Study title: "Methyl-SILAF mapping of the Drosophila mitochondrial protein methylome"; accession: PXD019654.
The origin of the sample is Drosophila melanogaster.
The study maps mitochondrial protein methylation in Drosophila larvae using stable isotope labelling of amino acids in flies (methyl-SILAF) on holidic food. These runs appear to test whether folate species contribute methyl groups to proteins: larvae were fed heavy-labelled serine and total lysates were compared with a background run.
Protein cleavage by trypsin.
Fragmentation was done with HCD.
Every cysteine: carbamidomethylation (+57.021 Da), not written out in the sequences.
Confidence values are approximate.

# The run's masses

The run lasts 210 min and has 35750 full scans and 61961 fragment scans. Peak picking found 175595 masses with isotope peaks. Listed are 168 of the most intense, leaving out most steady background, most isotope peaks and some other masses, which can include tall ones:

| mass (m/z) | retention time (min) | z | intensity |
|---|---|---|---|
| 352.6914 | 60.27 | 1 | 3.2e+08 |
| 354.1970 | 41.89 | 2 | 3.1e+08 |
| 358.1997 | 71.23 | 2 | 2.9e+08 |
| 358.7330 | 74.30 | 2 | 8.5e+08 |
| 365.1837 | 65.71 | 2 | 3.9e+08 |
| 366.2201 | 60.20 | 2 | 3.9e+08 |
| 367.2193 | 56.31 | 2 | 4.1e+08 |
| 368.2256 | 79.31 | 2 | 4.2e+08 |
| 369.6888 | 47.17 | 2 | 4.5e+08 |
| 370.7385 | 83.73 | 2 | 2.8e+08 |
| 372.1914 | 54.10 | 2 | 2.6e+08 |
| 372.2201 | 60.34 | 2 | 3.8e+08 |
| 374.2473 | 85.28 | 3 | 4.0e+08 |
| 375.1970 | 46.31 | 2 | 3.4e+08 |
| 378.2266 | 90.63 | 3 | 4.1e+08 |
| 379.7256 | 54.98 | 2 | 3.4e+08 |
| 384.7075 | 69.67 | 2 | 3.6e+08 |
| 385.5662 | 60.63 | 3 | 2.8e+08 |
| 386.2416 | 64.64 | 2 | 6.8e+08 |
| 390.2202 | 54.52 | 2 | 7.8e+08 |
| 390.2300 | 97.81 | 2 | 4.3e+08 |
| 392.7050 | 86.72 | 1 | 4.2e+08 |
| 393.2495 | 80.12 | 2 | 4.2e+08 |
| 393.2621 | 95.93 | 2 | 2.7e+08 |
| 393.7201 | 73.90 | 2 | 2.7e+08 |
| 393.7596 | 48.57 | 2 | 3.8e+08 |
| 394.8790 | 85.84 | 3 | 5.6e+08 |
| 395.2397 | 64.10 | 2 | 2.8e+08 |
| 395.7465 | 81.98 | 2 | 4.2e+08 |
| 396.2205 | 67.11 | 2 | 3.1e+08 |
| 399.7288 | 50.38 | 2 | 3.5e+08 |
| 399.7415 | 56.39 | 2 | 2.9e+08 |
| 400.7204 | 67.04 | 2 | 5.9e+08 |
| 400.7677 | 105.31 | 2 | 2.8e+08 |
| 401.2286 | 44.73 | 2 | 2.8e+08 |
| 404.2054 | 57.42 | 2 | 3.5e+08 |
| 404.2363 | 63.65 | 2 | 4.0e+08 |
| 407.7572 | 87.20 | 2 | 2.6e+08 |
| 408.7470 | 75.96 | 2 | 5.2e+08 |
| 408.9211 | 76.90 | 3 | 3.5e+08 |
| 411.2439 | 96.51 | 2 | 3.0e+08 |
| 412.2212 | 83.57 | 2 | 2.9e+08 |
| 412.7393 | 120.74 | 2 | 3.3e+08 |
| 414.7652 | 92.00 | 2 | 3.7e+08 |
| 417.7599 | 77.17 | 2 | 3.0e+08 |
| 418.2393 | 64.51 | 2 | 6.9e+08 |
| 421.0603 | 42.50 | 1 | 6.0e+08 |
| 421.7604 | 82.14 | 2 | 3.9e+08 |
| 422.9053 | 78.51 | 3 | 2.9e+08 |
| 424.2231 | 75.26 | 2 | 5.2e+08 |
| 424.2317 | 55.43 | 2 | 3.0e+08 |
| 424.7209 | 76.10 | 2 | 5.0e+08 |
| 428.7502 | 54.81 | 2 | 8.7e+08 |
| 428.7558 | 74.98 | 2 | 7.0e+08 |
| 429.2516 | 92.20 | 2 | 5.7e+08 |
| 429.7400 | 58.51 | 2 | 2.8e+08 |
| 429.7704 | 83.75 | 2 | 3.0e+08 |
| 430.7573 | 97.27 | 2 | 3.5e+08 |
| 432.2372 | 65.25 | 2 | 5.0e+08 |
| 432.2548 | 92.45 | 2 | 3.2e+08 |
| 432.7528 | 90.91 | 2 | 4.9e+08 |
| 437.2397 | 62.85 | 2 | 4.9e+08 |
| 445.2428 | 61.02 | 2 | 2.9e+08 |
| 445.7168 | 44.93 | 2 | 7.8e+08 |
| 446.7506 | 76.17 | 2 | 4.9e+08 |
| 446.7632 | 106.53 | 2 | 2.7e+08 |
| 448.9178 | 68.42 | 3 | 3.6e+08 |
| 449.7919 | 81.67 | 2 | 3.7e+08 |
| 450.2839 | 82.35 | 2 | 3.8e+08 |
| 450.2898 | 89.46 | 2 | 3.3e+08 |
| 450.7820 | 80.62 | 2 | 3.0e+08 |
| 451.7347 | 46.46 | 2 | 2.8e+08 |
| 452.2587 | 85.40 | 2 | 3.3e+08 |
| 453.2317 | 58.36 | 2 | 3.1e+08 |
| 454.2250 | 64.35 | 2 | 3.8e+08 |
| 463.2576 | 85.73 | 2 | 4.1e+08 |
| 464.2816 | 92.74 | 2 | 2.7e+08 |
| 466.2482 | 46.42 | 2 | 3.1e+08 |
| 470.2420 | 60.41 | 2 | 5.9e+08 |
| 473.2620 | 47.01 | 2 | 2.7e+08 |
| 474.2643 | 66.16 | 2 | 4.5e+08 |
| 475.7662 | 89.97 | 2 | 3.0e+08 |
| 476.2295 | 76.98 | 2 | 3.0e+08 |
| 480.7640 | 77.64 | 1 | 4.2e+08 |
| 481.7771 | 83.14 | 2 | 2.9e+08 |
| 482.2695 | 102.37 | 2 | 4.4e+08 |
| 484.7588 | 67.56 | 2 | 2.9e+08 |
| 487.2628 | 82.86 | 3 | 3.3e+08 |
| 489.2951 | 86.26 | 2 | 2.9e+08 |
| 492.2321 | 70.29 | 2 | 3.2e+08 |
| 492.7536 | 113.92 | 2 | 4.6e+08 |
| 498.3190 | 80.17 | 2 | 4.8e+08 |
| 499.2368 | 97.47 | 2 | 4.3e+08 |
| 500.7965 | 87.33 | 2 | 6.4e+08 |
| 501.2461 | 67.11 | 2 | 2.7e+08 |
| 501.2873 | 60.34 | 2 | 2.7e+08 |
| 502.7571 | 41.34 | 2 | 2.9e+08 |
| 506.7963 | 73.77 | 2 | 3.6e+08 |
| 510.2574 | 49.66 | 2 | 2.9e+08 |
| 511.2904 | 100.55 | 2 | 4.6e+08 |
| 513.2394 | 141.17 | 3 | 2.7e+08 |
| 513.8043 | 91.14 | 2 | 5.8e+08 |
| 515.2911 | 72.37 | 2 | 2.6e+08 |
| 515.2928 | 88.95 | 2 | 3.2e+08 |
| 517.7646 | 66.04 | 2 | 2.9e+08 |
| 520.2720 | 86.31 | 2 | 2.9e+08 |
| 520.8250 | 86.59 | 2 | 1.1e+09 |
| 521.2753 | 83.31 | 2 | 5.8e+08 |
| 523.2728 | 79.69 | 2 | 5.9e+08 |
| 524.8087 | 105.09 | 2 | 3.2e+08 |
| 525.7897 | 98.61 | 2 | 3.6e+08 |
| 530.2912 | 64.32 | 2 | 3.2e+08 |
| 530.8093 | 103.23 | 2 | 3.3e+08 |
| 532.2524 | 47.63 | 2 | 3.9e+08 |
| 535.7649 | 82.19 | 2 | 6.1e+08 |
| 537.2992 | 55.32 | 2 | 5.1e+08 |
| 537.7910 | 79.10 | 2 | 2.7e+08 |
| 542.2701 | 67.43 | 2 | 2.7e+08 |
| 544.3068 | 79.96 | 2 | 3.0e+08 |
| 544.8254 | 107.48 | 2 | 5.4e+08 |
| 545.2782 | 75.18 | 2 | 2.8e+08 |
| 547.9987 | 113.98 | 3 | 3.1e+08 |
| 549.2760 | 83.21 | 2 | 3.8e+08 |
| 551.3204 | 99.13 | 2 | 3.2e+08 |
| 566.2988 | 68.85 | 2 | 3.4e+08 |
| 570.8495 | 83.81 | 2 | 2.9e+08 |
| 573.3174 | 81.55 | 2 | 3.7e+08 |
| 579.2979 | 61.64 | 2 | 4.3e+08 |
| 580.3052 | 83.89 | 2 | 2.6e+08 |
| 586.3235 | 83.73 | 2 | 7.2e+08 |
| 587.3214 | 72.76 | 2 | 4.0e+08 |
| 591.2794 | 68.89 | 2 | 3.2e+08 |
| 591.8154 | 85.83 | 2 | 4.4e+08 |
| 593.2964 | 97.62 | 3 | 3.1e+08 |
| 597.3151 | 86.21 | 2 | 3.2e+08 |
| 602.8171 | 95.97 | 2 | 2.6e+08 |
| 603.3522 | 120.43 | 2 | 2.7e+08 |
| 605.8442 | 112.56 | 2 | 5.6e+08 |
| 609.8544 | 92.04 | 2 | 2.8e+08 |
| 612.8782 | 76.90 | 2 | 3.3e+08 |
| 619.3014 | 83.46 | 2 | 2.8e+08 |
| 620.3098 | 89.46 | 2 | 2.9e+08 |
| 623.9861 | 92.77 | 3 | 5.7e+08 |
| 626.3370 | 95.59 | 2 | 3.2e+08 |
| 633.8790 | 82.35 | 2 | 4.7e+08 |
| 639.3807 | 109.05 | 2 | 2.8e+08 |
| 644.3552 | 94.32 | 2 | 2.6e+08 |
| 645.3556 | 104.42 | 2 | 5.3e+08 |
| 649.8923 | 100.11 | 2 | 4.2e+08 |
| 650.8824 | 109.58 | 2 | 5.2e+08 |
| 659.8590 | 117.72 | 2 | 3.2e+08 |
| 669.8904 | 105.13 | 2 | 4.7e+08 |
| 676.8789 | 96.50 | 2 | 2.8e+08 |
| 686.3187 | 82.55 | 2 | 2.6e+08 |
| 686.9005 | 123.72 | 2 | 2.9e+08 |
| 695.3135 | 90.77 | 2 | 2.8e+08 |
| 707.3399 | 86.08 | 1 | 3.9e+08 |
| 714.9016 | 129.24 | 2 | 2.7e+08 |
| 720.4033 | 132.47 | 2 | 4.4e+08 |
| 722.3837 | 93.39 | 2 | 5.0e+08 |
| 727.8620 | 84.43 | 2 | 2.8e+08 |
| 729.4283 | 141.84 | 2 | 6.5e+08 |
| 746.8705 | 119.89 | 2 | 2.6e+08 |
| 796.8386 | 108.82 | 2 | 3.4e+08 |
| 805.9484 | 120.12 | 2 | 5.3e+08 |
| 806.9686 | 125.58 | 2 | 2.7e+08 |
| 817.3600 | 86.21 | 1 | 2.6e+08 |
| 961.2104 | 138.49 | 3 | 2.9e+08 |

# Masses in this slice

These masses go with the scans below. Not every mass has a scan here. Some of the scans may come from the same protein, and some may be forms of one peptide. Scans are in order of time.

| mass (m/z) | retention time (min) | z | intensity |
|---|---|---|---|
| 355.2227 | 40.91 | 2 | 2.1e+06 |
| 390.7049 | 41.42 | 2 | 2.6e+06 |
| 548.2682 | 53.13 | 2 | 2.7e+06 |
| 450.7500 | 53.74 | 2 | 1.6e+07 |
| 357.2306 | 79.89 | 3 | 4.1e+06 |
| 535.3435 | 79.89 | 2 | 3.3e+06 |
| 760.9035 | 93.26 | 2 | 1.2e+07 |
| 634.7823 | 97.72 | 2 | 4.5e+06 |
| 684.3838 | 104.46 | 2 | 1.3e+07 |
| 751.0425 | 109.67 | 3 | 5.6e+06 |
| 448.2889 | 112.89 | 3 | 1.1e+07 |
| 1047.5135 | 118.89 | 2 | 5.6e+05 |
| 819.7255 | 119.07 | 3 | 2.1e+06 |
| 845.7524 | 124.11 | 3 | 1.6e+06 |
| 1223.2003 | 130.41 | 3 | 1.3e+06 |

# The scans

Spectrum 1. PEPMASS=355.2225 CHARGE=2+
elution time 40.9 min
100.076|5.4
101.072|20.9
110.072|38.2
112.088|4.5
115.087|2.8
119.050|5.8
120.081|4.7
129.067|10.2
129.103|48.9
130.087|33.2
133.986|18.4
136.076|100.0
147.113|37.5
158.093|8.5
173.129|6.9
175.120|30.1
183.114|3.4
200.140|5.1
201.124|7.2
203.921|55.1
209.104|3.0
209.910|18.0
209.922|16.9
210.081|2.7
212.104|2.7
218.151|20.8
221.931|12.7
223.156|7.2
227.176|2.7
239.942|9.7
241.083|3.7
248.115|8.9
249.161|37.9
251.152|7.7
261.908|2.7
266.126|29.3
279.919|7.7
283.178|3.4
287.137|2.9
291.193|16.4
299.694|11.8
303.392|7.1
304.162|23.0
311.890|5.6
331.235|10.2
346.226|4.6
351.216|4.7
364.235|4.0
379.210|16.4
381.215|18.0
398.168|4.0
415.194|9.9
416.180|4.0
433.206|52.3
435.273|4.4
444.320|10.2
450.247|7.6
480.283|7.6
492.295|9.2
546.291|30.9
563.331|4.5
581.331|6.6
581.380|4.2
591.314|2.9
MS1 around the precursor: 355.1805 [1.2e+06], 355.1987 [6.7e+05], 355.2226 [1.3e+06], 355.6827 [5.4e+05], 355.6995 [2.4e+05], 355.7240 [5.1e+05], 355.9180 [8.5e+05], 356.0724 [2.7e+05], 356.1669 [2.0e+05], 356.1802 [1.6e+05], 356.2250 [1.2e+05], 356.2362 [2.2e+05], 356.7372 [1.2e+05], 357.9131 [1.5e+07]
Annotated peaks: y_1-H2O = 129.10; imm(H) = 110.07; y_1 = 147.11; y_1-NH3 = 130.09; b_3 = 266.13; a_2 = 101.07; y_2 = 218.15; y_5++ = 291.19; b_4 = 379.21; y_4 = 444.32; b_2 = 129.07; y_3 = 331.24; b_5 = 492.30; b_3-H2O = 248.12; y_2-NH3 = 201.12; y_2-H2O = 200.14; a_4 = 351.22; b_6 = 563.33; internal AHIL = 435.27; y_5 = 581.38; internal HIL = 364.24
Assignment: GAHILAK - firm
Source protein: FAD-dependent oxidoreductase domain-containing protein 1 (CG3270, A8WHM4)

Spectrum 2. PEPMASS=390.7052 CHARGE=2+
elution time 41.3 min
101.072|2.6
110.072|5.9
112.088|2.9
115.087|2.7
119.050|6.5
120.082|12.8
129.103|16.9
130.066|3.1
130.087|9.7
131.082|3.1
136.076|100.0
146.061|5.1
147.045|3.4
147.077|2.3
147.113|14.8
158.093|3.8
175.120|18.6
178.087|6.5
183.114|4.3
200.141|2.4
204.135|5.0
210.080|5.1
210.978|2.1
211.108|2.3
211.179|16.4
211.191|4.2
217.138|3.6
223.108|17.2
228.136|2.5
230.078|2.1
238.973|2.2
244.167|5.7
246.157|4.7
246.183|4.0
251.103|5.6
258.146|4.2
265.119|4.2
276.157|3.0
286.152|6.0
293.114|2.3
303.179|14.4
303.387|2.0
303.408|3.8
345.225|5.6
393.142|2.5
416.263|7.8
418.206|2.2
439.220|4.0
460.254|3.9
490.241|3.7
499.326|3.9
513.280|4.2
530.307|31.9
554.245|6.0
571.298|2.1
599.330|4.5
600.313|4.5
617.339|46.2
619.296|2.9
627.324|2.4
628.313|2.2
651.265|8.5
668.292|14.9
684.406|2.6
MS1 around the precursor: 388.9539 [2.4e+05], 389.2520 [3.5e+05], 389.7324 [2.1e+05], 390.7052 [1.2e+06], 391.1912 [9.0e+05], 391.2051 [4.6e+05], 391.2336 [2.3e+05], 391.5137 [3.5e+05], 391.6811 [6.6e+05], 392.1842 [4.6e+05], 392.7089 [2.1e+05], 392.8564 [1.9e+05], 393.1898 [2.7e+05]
Annotated peaks: imm(Y) = 136.08; y_6 = 617.34; y_5 = 530.31; y_1 = 175.12; a_2 = 223.11; b_2 = 251.10; y_3 = 345.23; y_2 = 246.16; y_6-H2O = 599.33; y_6-NH3 = 600.31; y_5-NH3 = 513.28; y_1-NH3 = 158.09; imm(R-NH3) = 112.09; imm(Q) = 101.07; internal QV = 228.14; internal QV-CO = 200.14
Assignment: YSGQVAR - firm
Source protein: FAD-dependent oxidoreductase domain-containing protein 1 (CG3270, A8WHM4)

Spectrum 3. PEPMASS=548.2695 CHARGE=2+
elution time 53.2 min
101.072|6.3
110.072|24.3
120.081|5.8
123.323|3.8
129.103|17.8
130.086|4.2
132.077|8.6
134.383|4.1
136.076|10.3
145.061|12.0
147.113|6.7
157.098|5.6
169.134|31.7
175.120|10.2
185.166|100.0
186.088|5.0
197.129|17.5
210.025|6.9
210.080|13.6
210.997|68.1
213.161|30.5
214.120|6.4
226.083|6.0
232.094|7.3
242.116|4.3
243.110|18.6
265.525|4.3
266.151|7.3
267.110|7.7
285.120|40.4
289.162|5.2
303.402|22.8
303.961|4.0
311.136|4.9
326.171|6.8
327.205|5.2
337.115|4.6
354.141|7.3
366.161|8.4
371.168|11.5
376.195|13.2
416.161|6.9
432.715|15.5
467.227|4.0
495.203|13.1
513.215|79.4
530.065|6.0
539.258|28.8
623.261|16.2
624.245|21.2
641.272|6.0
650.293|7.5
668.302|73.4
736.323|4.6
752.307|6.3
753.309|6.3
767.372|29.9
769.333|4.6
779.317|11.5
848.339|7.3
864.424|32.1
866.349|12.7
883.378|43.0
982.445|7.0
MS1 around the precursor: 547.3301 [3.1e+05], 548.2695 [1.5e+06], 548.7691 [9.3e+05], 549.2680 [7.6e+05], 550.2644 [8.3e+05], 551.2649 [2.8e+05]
Annotated peaks: a_2 = 185.17; y_4 = 513.22; y_7 = 883.38; y_2 = 285.12; b_2 = 213.16; parent-H2O++ = 539.26; imm(H) = 110.07; y_5-NH3 = 624.25; internal NQ = 243.11; y_5-H2O = 623.26; y_4-H2O = 495.20; y_7-NH3 = 866.35; internal NQQ = 371.17; internal PMH = 366.16; y_2-H2O = 267.11; y_8 = 982.45; y_3 = 416.16; internal VN = 214.12; y_6-NH3 = 752.31; imm(Q) = 101.07; y_5 = 641.27; b_3 = 327.21; y_6 = 769.33
Assignment: LVNQQPMHE - firm
Source protein: FAD-dependent oxidoreductase domain-containing protein 1 (CG3270, A8WHM4)

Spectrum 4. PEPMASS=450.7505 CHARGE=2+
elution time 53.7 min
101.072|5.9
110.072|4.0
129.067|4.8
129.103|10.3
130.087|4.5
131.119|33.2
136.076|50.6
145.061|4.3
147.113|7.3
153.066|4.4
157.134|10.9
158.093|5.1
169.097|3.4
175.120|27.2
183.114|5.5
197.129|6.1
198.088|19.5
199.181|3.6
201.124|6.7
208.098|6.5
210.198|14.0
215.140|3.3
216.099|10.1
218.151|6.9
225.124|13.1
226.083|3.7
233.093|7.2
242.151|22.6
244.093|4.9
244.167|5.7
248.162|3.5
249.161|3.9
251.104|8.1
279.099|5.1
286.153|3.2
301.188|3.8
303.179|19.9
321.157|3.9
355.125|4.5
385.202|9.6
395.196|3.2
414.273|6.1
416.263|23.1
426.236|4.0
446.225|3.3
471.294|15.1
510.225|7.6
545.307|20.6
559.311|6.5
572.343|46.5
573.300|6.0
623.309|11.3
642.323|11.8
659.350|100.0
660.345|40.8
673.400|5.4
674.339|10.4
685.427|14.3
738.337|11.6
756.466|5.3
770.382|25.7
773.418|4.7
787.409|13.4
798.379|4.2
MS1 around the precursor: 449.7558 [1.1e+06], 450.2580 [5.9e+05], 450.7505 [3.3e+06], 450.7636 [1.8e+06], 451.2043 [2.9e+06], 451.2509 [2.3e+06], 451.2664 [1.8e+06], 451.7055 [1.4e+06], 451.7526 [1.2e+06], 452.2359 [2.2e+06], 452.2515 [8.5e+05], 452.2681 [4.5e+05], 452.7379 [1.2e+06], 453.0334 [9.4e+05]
Annotated peaks: y_6 = 659.35; y_1 = 175.12; y_7-NH3 = 770.38; y_4 = 416.26; b_2 = 242.15; y_5 = 545.31; y_3 = 303.18; y_7 = 787.41; b_2-NH3 = 225.12; y_6-NH3 = 642.32; y_7-H2O++ = 385.20; imm(Q) = 101.07; y_1-NH3 = 158.09; y_3-NH3 = 286.15
Assignment: LQNELGAR - firm
Source protein: FAD-dependent oxidoreductase domain-containing protein 1 (CG3270, A8WHM4)
Probable second peptide in the scan: YDIDM(+15.99)TK (2+), giving y_1 = 147.11; y_2 = 248.16; b_2 = 279.10; y_3 = 395.20; y_4 = 510.23; y_5 = 623.31; y_6 = 738.34

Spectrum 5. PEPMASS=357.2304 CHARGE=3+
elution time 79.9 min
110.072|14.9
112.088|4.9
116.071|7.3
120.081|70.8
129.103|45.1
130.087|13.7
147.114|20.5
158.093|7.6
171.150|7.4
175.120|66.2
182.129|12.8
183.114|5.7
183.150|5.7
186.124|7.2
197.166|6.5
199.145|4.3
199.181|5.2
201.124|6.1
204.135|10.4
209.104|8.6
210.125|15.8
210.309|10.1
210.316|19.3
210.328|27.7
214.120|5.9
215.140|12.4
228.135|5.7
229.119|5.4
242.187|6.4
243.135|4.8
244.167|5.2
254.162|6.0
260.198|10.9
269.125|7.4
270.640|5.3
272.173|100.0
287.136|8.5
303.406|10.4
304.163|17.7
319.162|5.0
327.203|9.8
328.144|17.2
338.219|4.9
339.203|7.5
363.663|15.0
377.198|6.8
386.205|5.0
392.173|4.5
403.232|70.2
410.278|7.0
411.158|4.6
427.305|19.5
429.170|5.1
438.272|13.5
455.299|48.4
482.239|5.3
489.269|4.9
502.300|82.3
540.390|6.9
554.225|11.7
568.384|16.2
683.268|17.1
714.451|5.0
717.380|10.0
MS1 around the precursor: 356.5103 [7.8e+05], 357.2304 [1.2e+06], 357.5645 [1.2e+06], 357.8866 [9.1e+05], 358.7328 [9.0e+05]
Annotated peaks: y_4 = 502.30; y_3 = 403.23; y_1 = 175.12; b_4 = 455.30; a_4 = 427.31; y_2 = 304.16; b_5 = 568.38; b_4-NH3 = 438.27; internal LNV = 327.20; y_2-NH3 = 287.14; y_1-NH3 = 158.09; b_3-NH3 = 339.20; a_5 = 540.39; b_2 = 242.19; y_6 = 714.45; y_3-NH3 = 386.21; b_3-H2O = 338.22; imm(R-NH3) = 112.09
Assignment: KLNVLVVER - firm
Source protein: FAD-dependent oxidoreductase domain-containing protein 1 (CG3270, A8WHM4)

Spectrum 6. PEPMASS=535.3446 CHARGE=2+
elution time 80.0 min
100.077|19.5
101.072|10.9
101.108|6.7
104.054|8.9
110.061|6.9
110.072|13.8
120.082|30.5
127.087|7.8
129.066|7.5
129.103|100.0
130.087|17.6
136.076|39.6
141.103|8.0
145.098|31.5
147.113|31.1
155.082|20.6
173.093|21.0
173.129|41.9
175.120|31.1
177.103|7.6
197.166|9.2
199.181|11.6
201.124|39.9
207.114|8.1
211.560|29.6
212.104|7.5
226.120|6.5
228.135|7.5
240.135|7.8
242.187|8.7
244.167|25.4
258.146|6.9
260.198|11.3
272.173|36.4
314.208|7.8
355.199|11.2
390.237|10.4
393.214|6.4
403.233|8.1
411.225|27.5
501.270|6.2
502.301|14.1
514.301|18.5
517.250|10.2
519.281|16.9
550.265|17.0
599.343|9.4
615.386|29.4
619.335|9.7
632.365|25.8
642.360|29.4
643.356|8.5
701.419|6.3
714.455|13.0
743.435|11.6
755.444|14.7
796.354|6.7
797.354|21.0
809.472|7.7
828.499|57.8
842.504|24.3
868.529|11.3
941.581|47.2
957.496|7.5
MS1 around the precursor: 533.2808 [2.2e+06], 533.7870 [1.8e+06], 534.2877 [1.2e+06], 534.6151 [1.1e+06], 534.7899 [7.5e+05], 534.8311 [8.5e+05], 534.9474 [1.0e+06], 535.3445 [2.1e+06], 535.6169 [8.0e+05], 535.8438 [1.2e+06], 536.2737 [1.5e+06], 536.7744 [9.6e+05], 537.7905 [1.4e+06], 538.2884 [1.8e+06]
The same neutral mass as scan 5, at another charge and at about the same time. Shared peaks include that scan's b_2, y_1, y_3, y_4 and y_6.
Annotated peaks: y_7 = 828.50; y_8 = 941.58; y_1 = 175.12; y_5 = 615.39; y_4 = 502.30; y_6 = 714.46; b_2 = 242.19; y_3 = 403.23; a_1 = 101.11
Assignment: KLNVLVVER - firm
Source protein: FAD-dependent oxidoreductase domain-containing protein 1 (CG3270, A8WHM4)
Probable second peptide in the scan: TVIIGAPNVGK (2+), giving y_1 = 147.11; b_2 = 201.12; b_3 = 314.21; y_5 = 514.30; y_7 = 642.36; y_8 = 755.44; y_9 = 868.53

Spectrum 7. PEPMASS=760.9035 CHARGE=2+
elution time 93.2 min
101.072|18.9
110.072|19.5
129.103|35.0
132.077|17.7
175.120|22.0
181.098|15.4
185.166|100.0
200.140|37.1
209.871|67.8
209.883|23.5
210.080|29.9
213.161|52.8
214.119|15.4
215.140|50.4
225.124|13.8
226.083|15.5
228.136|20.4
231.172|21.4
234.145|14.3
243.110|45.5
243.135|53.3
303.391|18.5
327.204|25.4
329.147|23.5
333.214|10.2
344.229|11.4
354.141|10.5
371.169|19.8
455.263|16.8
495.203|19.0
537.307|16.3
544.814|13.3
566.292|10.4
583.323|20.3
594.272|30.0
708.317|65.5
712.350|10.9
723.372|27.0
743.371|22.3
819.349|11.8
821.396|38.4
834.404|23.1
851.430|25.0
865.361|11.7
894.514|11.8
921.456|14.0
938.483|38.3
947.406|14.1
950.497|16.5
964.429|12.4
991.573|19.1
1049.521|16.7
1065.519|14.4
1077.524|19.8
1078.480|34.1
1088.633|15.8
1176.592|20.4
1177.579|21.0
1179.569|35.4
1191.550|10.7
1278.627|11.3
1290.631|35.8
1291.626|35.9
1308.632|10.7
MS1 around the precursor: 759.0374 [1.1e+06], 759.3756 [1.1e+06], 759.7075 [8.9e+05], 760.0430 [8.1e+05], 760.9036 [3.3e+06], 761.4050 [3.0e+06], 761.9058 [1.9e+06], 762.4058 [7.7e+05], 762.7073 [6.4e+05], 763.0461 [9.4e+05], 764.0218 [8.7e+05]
Against scan 3, this peptide measures about 425.27 Da heavier. The peaks in common include scan 3's b_2 and b_3. Moved by the same mass: that scan's y_4 to 938.48 (y_8 here), y_7 to 1308.63 (y_11 here).
Annotated peaks: a_2 = 185.17; internal PMHEVN = 708.32; b_2 = 213.16; y_8 = 938.48; y_11-NH3 = 1291.63; b_11 = 1290.63; internal PMHEV = 594.27; b_3 = 327.20; y_2 = 231.17; y_10-NH3 = 1177.58; b_10 = 1176.59; b_5 = 583.32; internal NQQ = 371.17; b_9 = 1077.52; imm(H) = 110.07; internal PMHE = 495.20; imm(Q) = 101.07; b_4 = 455.26; y_9-NH3 = 1049.52; y_8-NH3 = 921.46; y_11 = 1308.63; b_5-NH3 = 566.29
Assignment: LVNQQPMHEVNIV - firm
Source protein: FAD-dependent oxidoreductase domain-containing protein 1 (CG3270, A8WHM4)

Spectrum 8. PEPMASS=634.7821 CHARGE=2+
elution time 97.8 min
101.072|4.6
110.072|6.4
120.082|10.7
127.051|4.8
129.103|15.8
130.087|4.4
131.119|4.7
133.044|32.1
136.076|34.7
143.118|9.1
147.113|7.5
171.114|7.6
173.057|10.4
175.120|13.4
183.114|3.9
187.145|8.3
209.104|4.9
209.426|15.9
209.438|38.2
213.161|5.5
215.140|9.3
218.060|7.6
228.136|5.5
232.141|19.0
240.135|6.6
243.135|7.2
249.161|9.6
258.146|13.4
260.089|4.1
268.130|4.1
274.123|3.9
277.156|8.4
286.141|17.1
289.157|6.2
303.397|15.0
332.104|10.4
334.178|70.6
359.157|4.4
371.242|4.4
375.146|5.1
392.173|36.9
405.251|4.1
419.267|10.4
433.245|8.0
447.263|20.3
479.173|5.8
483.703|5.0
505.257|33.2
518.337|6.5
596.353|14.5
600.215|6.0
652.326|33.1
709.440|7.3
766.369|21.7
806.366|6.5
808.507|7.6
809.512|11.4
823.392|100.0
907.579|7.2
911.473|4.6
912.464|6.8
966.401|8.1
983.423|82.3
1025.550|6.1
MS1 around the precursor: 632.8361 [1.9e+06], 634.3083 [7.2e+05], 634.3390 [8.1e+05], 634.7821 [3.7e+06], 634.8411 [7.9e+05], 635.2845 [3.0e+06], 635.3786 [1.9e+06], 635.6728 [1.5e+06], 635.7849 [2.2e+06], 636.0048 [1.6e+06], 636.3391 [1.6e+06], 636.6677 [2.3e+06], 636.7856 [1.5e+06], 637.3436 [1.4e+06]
Annotated peaks: y_7 = 823.39; y_8 = 983.42; y_3 = 392.17; y_4 = 505.26; y_5 = 652.33; imm(C(cam)) = 133.04; y_6 = 766.37; y_2 = 232.14; b_3 = 286.14; a_3 = 258.15; y_1 = 175.12; imm(F) = 120.08; internal CGN = 332.10; b_2 = 173.06; internal GL-CO = 143.12; y_8-NH3 = 966.40; internal GL = 171.11; internal CG = 218.06; y_7-NH3 = 806.37; b_6-NH3 = 600.22; internal CGNF = 479.17; y_3-NH3 = 375.15; y_8-NH3++ = 483.70; b_3-H2O = 268.13; internal LC = 274.12
Assignment: DGLCGNFLCGR - firm
Source protein: FAD-dependent oxidoreductase domain-containing protein 1 (CG3270, A8WHM4)
Probable second peptide in the scan: GSDVVVIPAGVPR (2+), giving b_3 = 260.09; b_4 = 359.16; y_3 = 371.24; y_6 = 596.35; y_7 = 709.44; y_8 = 808.51; y_9 = 907.58

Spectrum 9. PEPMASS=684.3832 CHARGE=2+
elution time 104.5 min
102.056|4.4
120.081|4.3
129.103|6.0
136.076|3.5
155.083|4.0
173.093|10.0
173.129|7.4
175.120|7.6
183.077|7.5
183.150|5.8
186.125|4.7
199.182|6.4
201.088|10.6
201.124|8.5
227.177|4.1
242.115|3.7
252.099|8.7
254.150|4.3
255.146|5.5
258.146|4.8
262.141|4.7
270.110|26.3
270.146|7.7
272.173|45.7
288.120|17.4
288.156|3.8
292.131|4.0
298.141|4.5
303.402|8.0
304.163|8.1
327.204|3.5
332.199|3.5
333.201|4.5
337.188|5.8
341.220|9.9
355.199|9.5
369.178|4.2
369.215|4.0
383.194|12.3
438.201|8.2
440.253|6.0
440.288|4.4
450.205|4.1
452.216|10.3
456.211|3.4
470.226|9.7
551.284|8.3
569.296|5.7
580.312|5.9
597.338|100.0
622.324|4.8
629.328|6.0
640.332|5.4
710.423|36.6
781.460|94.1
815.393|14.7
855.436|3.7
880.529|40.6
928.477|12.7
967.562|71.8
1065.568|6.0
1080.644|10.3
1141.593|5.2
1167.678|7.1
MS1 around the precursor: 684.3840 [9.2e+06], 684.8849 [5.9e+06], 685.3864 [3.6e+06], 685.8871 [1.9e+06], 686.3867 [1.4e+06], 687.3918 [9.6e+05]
Annotated peaks: y_5 = 597.34; y_7 = 781.46; y_2 = 272.17; y_8 = 880.53; y_6 = 710.42; b_3-H2O = 270.11; b_3 = 288.12; b_4-H2O = 383.19; b_2 = 201.09; y_10 = 1080.64; a_2 = 173.09; b_5-H2O = 470.23; internal SL = 201.12; internal SLS-H2O = 270.15; y_1 = 175.12; b_2-H2O = 183.08; internal SL-CO = 173.13; y_11 = 1167.68; y_5-NH3 = 580.31; b_6-H2O = 569.30; y_2-NH3 = 255.15; b_7-H2O = 640.33; internal SVA = 258.15; a_1 = 102.06; internal SLS = 288.16
Assignment: EASLSVALPVEPR - firm
Source protein: FAD-dependent oxidoreductase domain-containing protein 1 (CG3270, A8WHM4)

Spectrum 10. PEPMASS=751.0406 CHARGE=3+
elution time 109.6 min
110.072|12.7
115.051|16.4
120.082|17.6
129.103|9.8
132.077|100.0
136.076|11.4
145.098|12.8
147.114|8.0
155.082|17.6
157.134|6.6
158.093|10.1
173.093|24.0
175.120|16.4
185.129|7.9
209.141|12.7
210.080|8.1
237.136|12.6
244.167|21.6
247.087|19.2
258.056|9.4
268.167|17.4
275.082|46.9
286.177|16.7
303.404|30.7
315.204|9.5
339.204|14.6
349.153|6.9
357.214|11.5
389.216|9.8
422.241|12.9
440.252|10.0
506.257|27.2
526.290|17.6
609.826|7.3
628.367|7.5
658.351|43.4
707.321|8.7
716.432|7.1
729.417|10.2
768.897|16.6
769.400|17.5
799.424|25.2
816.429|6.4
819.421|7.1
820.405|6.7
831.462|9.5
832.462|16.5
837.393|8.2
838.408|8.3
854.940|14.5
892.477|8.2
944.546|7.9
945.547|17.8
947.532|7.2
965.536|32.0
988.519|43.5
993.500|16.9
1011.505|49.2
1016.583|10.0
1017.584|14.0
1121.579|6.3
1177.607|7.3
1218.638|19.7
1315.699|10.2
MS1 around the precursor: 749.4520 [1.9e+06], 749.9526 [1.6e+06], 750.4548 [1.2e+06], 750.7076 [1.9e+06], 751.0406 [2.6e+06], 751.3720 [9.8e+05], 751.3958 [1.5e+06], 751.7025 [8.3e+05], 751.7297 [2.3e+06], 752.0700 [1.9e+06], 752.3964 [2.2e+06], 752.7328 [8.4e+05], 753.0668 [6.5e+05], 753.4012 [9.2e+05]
Annotated peaks: y_8 = 1011.51; b_2 = 275.08; y_18++ = 988.52; y_8++ = 506.26; y_6 = 799.42; a_2 = 247.09; internal PLTVD = 526.29; imm(F) = 120.08; y_13++ isotope = 769.40; internal PGL = 268.17; y_8-H2O = 993.50; internal LAT = 286.18; y_13++ = 768.90; y_1 = 175.12; internal PGLA = 339.20; y_15++ = 854.94; imm(Y) = 136.08; y_1-NH3 = 158.09; internal PGLAT = 440.25; b_2-NH3 = 258.06; y_14++ = 819.42
Assignment: NCPGLATPLTVDPDGTYFRR selected as M+1 - good
Source protein: FAD-dependent oxidoreductase domain-containing protein 1 (CG3270, A8WHM4)

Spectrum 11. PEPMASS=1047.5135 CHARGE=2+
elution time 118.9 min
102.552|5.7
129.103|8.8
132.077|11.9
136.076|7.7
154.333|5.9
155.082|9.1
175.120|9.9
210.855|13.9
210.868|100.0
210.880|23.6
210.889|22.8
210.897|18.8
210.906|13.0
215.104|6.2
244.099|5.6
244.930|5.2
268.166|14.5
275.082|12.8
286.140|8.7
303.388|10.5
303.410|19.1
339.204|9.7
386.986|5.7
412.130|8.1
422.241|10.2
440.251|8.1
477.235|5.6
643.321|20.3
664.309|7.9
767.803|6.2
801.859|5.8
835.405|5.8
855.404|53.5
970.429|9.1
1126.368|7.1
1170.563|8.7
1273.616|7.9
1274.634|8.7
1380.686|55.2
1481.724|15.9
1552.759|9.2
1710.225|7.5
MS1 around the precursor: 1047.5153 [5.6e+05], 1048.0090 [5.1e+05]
Annotated peaks: y_12 = 1380.69; y_7 = 855.40; y_5 = 643.32; y_13 = 1481.72; internal PGL = 268.17; b_2 = 275.08; y_1 = 175.12; internal PGLA = 339.20; y_14 = 1552.76; y_8 = 970.43; internal PGLAT = 440.25; b_4-NH3 = 412.13; imm(Y) = 136.08
Assignment: NCPGLATPLTVDPDGTYFR - good
Source protein: FAD-dependent oxidoreductase domain-containing protein 1 (CG3270, A8WHM4)

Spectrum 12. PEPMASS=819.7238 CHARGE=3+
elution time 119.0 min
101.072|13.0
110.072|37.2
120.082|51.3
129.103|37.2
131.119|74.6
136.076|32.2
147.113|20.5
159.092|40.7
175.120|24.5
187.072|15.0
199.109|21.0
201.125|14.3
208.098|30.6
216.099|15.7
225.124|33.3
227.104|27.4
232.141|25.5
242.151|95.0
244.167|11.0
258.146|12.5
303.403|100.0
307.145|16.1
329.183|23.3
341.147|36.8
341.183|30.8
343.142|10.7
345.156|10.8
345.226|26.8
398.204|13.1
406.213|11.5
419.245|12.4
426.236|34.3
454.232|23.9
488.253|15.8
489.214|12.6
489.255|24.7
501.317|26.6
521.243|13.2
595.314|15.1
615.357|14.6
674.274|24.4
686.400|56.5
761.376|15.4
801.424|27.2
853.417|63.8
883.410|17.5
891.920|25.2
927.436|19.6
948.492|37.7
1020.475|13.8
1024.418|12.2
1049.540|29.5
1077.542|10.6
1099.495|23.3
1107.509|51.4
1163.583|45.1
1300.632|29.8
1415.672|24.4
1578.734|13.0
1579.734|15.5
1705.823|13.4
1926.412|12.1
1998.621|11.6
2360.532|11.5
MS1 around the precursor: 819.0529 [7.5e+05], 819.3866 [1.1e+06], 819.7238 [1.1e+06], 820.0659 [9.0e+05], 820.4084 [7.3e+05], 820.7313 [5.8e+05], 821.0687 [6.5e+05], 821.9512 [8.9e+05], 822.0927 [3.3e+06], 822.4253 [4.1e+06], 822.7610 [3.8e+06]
Annotated peaks: b_2 = 242.15; y_7 = 686.40; y_20++ = 1107.51; imm(F) = 120.08; y_11 = 1163.58; imm(W) = 159.09; y_9 = 948.49; imm(H) = 110.07; b_2-NH3 = 225.12; imm(Y) = 136.08; y_12 = 1300.63; y_10 = 1049.54; y_8 = 801.42; y_3 = 345.23; y_5 = 501.32; y_2 = 232.14; y_16++ = 891.92; y_1 = 175.12; y_13 = 1415.67; b_3 = 329.18; y_17++ = 927.44; y_16-NH3++ = 883.41; internal QS = 216.10; y_14 isotope = 1579.73; internal DA = 187.07; y_6 = 615.36; y_18++ = 1020.48; b_4-H2O = 398.20; y_14 = 1578.73; imm(Q) = 101.07; internal QSSW = 489.21; internal SWA = 345.16
Assignment: IQSSWAGFYDHNTFDANGVIGR selected as M+2 - firm
Source protein: FAD-dependent oxidoreductase domain-containing protein 1 (CG3270, A8WHM4)

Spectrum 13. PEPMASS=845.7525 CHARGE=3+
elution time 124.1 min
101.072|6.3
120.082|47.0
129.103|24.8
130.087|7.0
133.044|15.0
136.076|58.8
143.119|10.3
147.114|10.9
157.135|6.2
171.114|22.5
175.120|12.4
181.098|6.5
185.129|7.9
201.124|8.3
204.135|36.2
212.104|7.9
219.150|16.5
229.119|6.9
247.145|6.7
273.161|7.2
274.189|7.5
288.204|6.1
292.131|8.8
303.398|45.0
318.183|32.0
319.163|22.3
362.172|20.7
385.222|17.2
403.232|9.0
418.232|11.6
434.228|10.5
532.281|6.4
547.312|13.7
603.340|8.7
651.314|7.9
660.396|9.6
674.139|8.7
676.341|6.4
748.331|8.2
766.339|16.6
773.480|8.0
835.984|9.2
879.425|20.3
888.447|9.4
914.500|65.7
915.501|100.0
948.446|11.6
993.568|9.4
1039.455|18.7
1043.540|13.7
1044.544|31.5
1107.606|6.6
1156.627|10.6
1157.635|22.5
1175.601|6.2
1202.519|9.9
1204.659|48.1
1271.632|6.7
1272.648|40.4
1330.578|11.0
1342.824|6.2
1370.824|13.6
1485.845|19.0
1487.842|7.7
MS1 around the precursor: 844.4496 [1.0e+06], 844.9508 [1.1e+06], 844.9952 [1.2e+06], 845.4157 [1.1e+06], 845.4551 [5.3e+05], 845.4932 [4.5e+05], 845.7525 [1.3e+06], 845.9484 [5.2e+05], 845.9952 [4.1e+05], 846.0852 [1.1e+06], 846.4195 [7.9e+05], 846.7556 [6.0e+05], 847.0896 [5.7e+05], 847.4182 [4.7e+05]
Annotated peaks: imm(Y) = 136.08; y_11 = 1204.66; y_1-H2O = 129.10; b_8 = 879.43; b_9 = 1039.46; b_7 = 766.34; imm(C(cam)) = 133.04; y_5 = 547.31; b_11 = 1330.58; y_1 = 147.11; y_4 = 434.23; b_10 = 1202.52; y_6 = 660.40; y_9 = 993.57; b_7-H2O = 748.33; y_7 = 773.48; b_6 = 651.31; y_1-NH3 = 130.09; y_10 = 1107.61; imm(Q) = 101.07
Assignment: EHLGDVDLCYQPNGYLILASEK selected as M+1 - firm
Source protein: FAD-dependent oxidoreductase domain-containing protein 1 (CG3270, A8WHM4)

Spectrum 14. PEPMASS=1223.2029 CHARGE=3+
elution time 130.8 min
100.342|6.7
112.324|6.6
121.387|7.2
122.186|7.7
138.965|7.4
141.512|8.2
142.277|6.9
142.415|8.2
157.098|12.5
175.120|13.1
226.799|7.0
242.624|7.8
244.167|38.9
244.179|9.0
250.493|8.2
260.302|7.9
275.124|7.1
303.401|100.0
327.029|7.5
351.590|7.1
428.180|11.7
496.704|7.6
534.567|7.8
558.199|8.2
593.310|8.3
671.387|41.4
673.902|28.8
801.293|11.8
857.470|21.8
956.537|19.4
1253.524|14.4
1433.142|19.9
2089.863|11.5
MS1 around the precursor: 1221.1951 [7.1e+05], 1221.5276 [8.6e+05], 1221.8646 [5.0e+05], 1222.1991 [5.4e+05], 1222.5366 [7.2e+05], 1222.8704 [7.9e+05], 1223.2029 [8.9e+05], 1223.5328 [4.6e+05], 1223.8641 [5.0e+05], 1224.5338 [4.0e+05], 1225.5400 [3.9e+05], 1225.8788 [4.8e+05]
Annotated peaks: y_6 = 671.39; y_7 = 857.47; y_8 = 956.54; y_1 = 175.12; a_2 = 157.10; b_7 = 801.29; b_4 = 428.18
Assignment: SPNEDEEPECETLDVDHGYFETDVWPTLANR selected as M+3 - tentative
Source protein: FAD-dependent oxidoreductase domain-containing protein 1 (CG3270, A8WHM4), if the peptide is right

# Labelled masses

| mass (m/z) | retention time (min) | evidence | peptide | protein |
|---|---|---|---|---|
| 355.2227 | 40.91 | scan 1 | GAHILAK | FAD-dependent oxidoreductase domain-containing protein 1 (A8WHM4) |
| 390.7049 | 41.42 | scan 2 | YSGQVAR | FAD-dependent oxidoreductase domain-containing protein 1 (A8WHM4) |
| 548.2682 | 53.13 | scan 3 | LVNQQPMHE | FAD-dependent oxidoreductase domain-containing protein 1 (A8WHM4) |
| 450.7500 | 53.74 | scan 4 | LQNELGAR | FAD-dependent oxidoreductase domain-containing protein 1 (A8WHM4) |
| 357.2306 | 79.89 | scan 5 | KLNVLVVER | FAD-dependent oxidoreductase domain-containing protein 1 (A8WHM4) |
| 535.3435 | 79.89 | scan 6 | KLNVLVVER | FAD-dependent oxidoreductase domain-containing protein 1 (A8WHM4) |
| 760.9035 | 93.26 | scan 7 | LVNQQPMHEVNIV | FAD-dependent oxidoreductase domain-containing protein 1 (A8WHM4) |
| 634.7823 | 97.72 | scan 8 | DGLCGNFLCGR | FAD-dependent oxidoreductase domain-containing protein 1 (A8WHM4) |
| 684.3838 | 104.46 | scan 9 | EASLSVALPVEPR | FAD-dependent oxidoreductase domain-containing protein 1 (A8WHM4) |
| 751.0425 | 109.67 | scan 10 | NCPGLATPLTVDPDGTYFRR selected as M+1 | FAD-dependent oxidoreductase domain-containing protein 1 (A8WHM4) |
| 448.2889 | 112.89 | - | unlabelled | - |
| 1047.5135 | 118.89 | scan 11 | NCPGLATPLTVDPDGTYFR | FAD-dependent oxidoreductase domain-containing protein 1 (A8WHM4) |
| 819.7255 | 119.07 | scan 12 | IQSSWAGFYDHNTFDANGVIGR selected as M+2 | FAD-dependent oxidoreductase domain-containing protein 1 (A8WHM4) |
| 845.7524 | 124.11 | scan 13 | EHLGDVDLCYQPNGYLILASEK selected as M+1 | FAD-dependent oxidoreductase domain-containing protein 1 (A8WHM4) |
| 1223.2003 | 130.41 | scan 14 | SPNEDEEPECETLDVDHGYFETDVWPTLANR selected as M+3 (uncertain) | FAD-dependent oxidoreductase domain-containing protein 1 (A8WHM4), if the peptide is right |

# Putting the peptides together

- Scans 1, 2, 3, 4, 5, 6, 7, 8, 9, 10, 11, 12 and 13: 12 peptides of FAD-dependent oxidoreductase domain-containing protein 1 (CG3270, A8WHM4). These scans cover residues 60-68, 109-137, 141-148, 245-251, 262-274, 287-317, 357-378 and 428-440 of its 440 residues. Scan 14 may belong here too.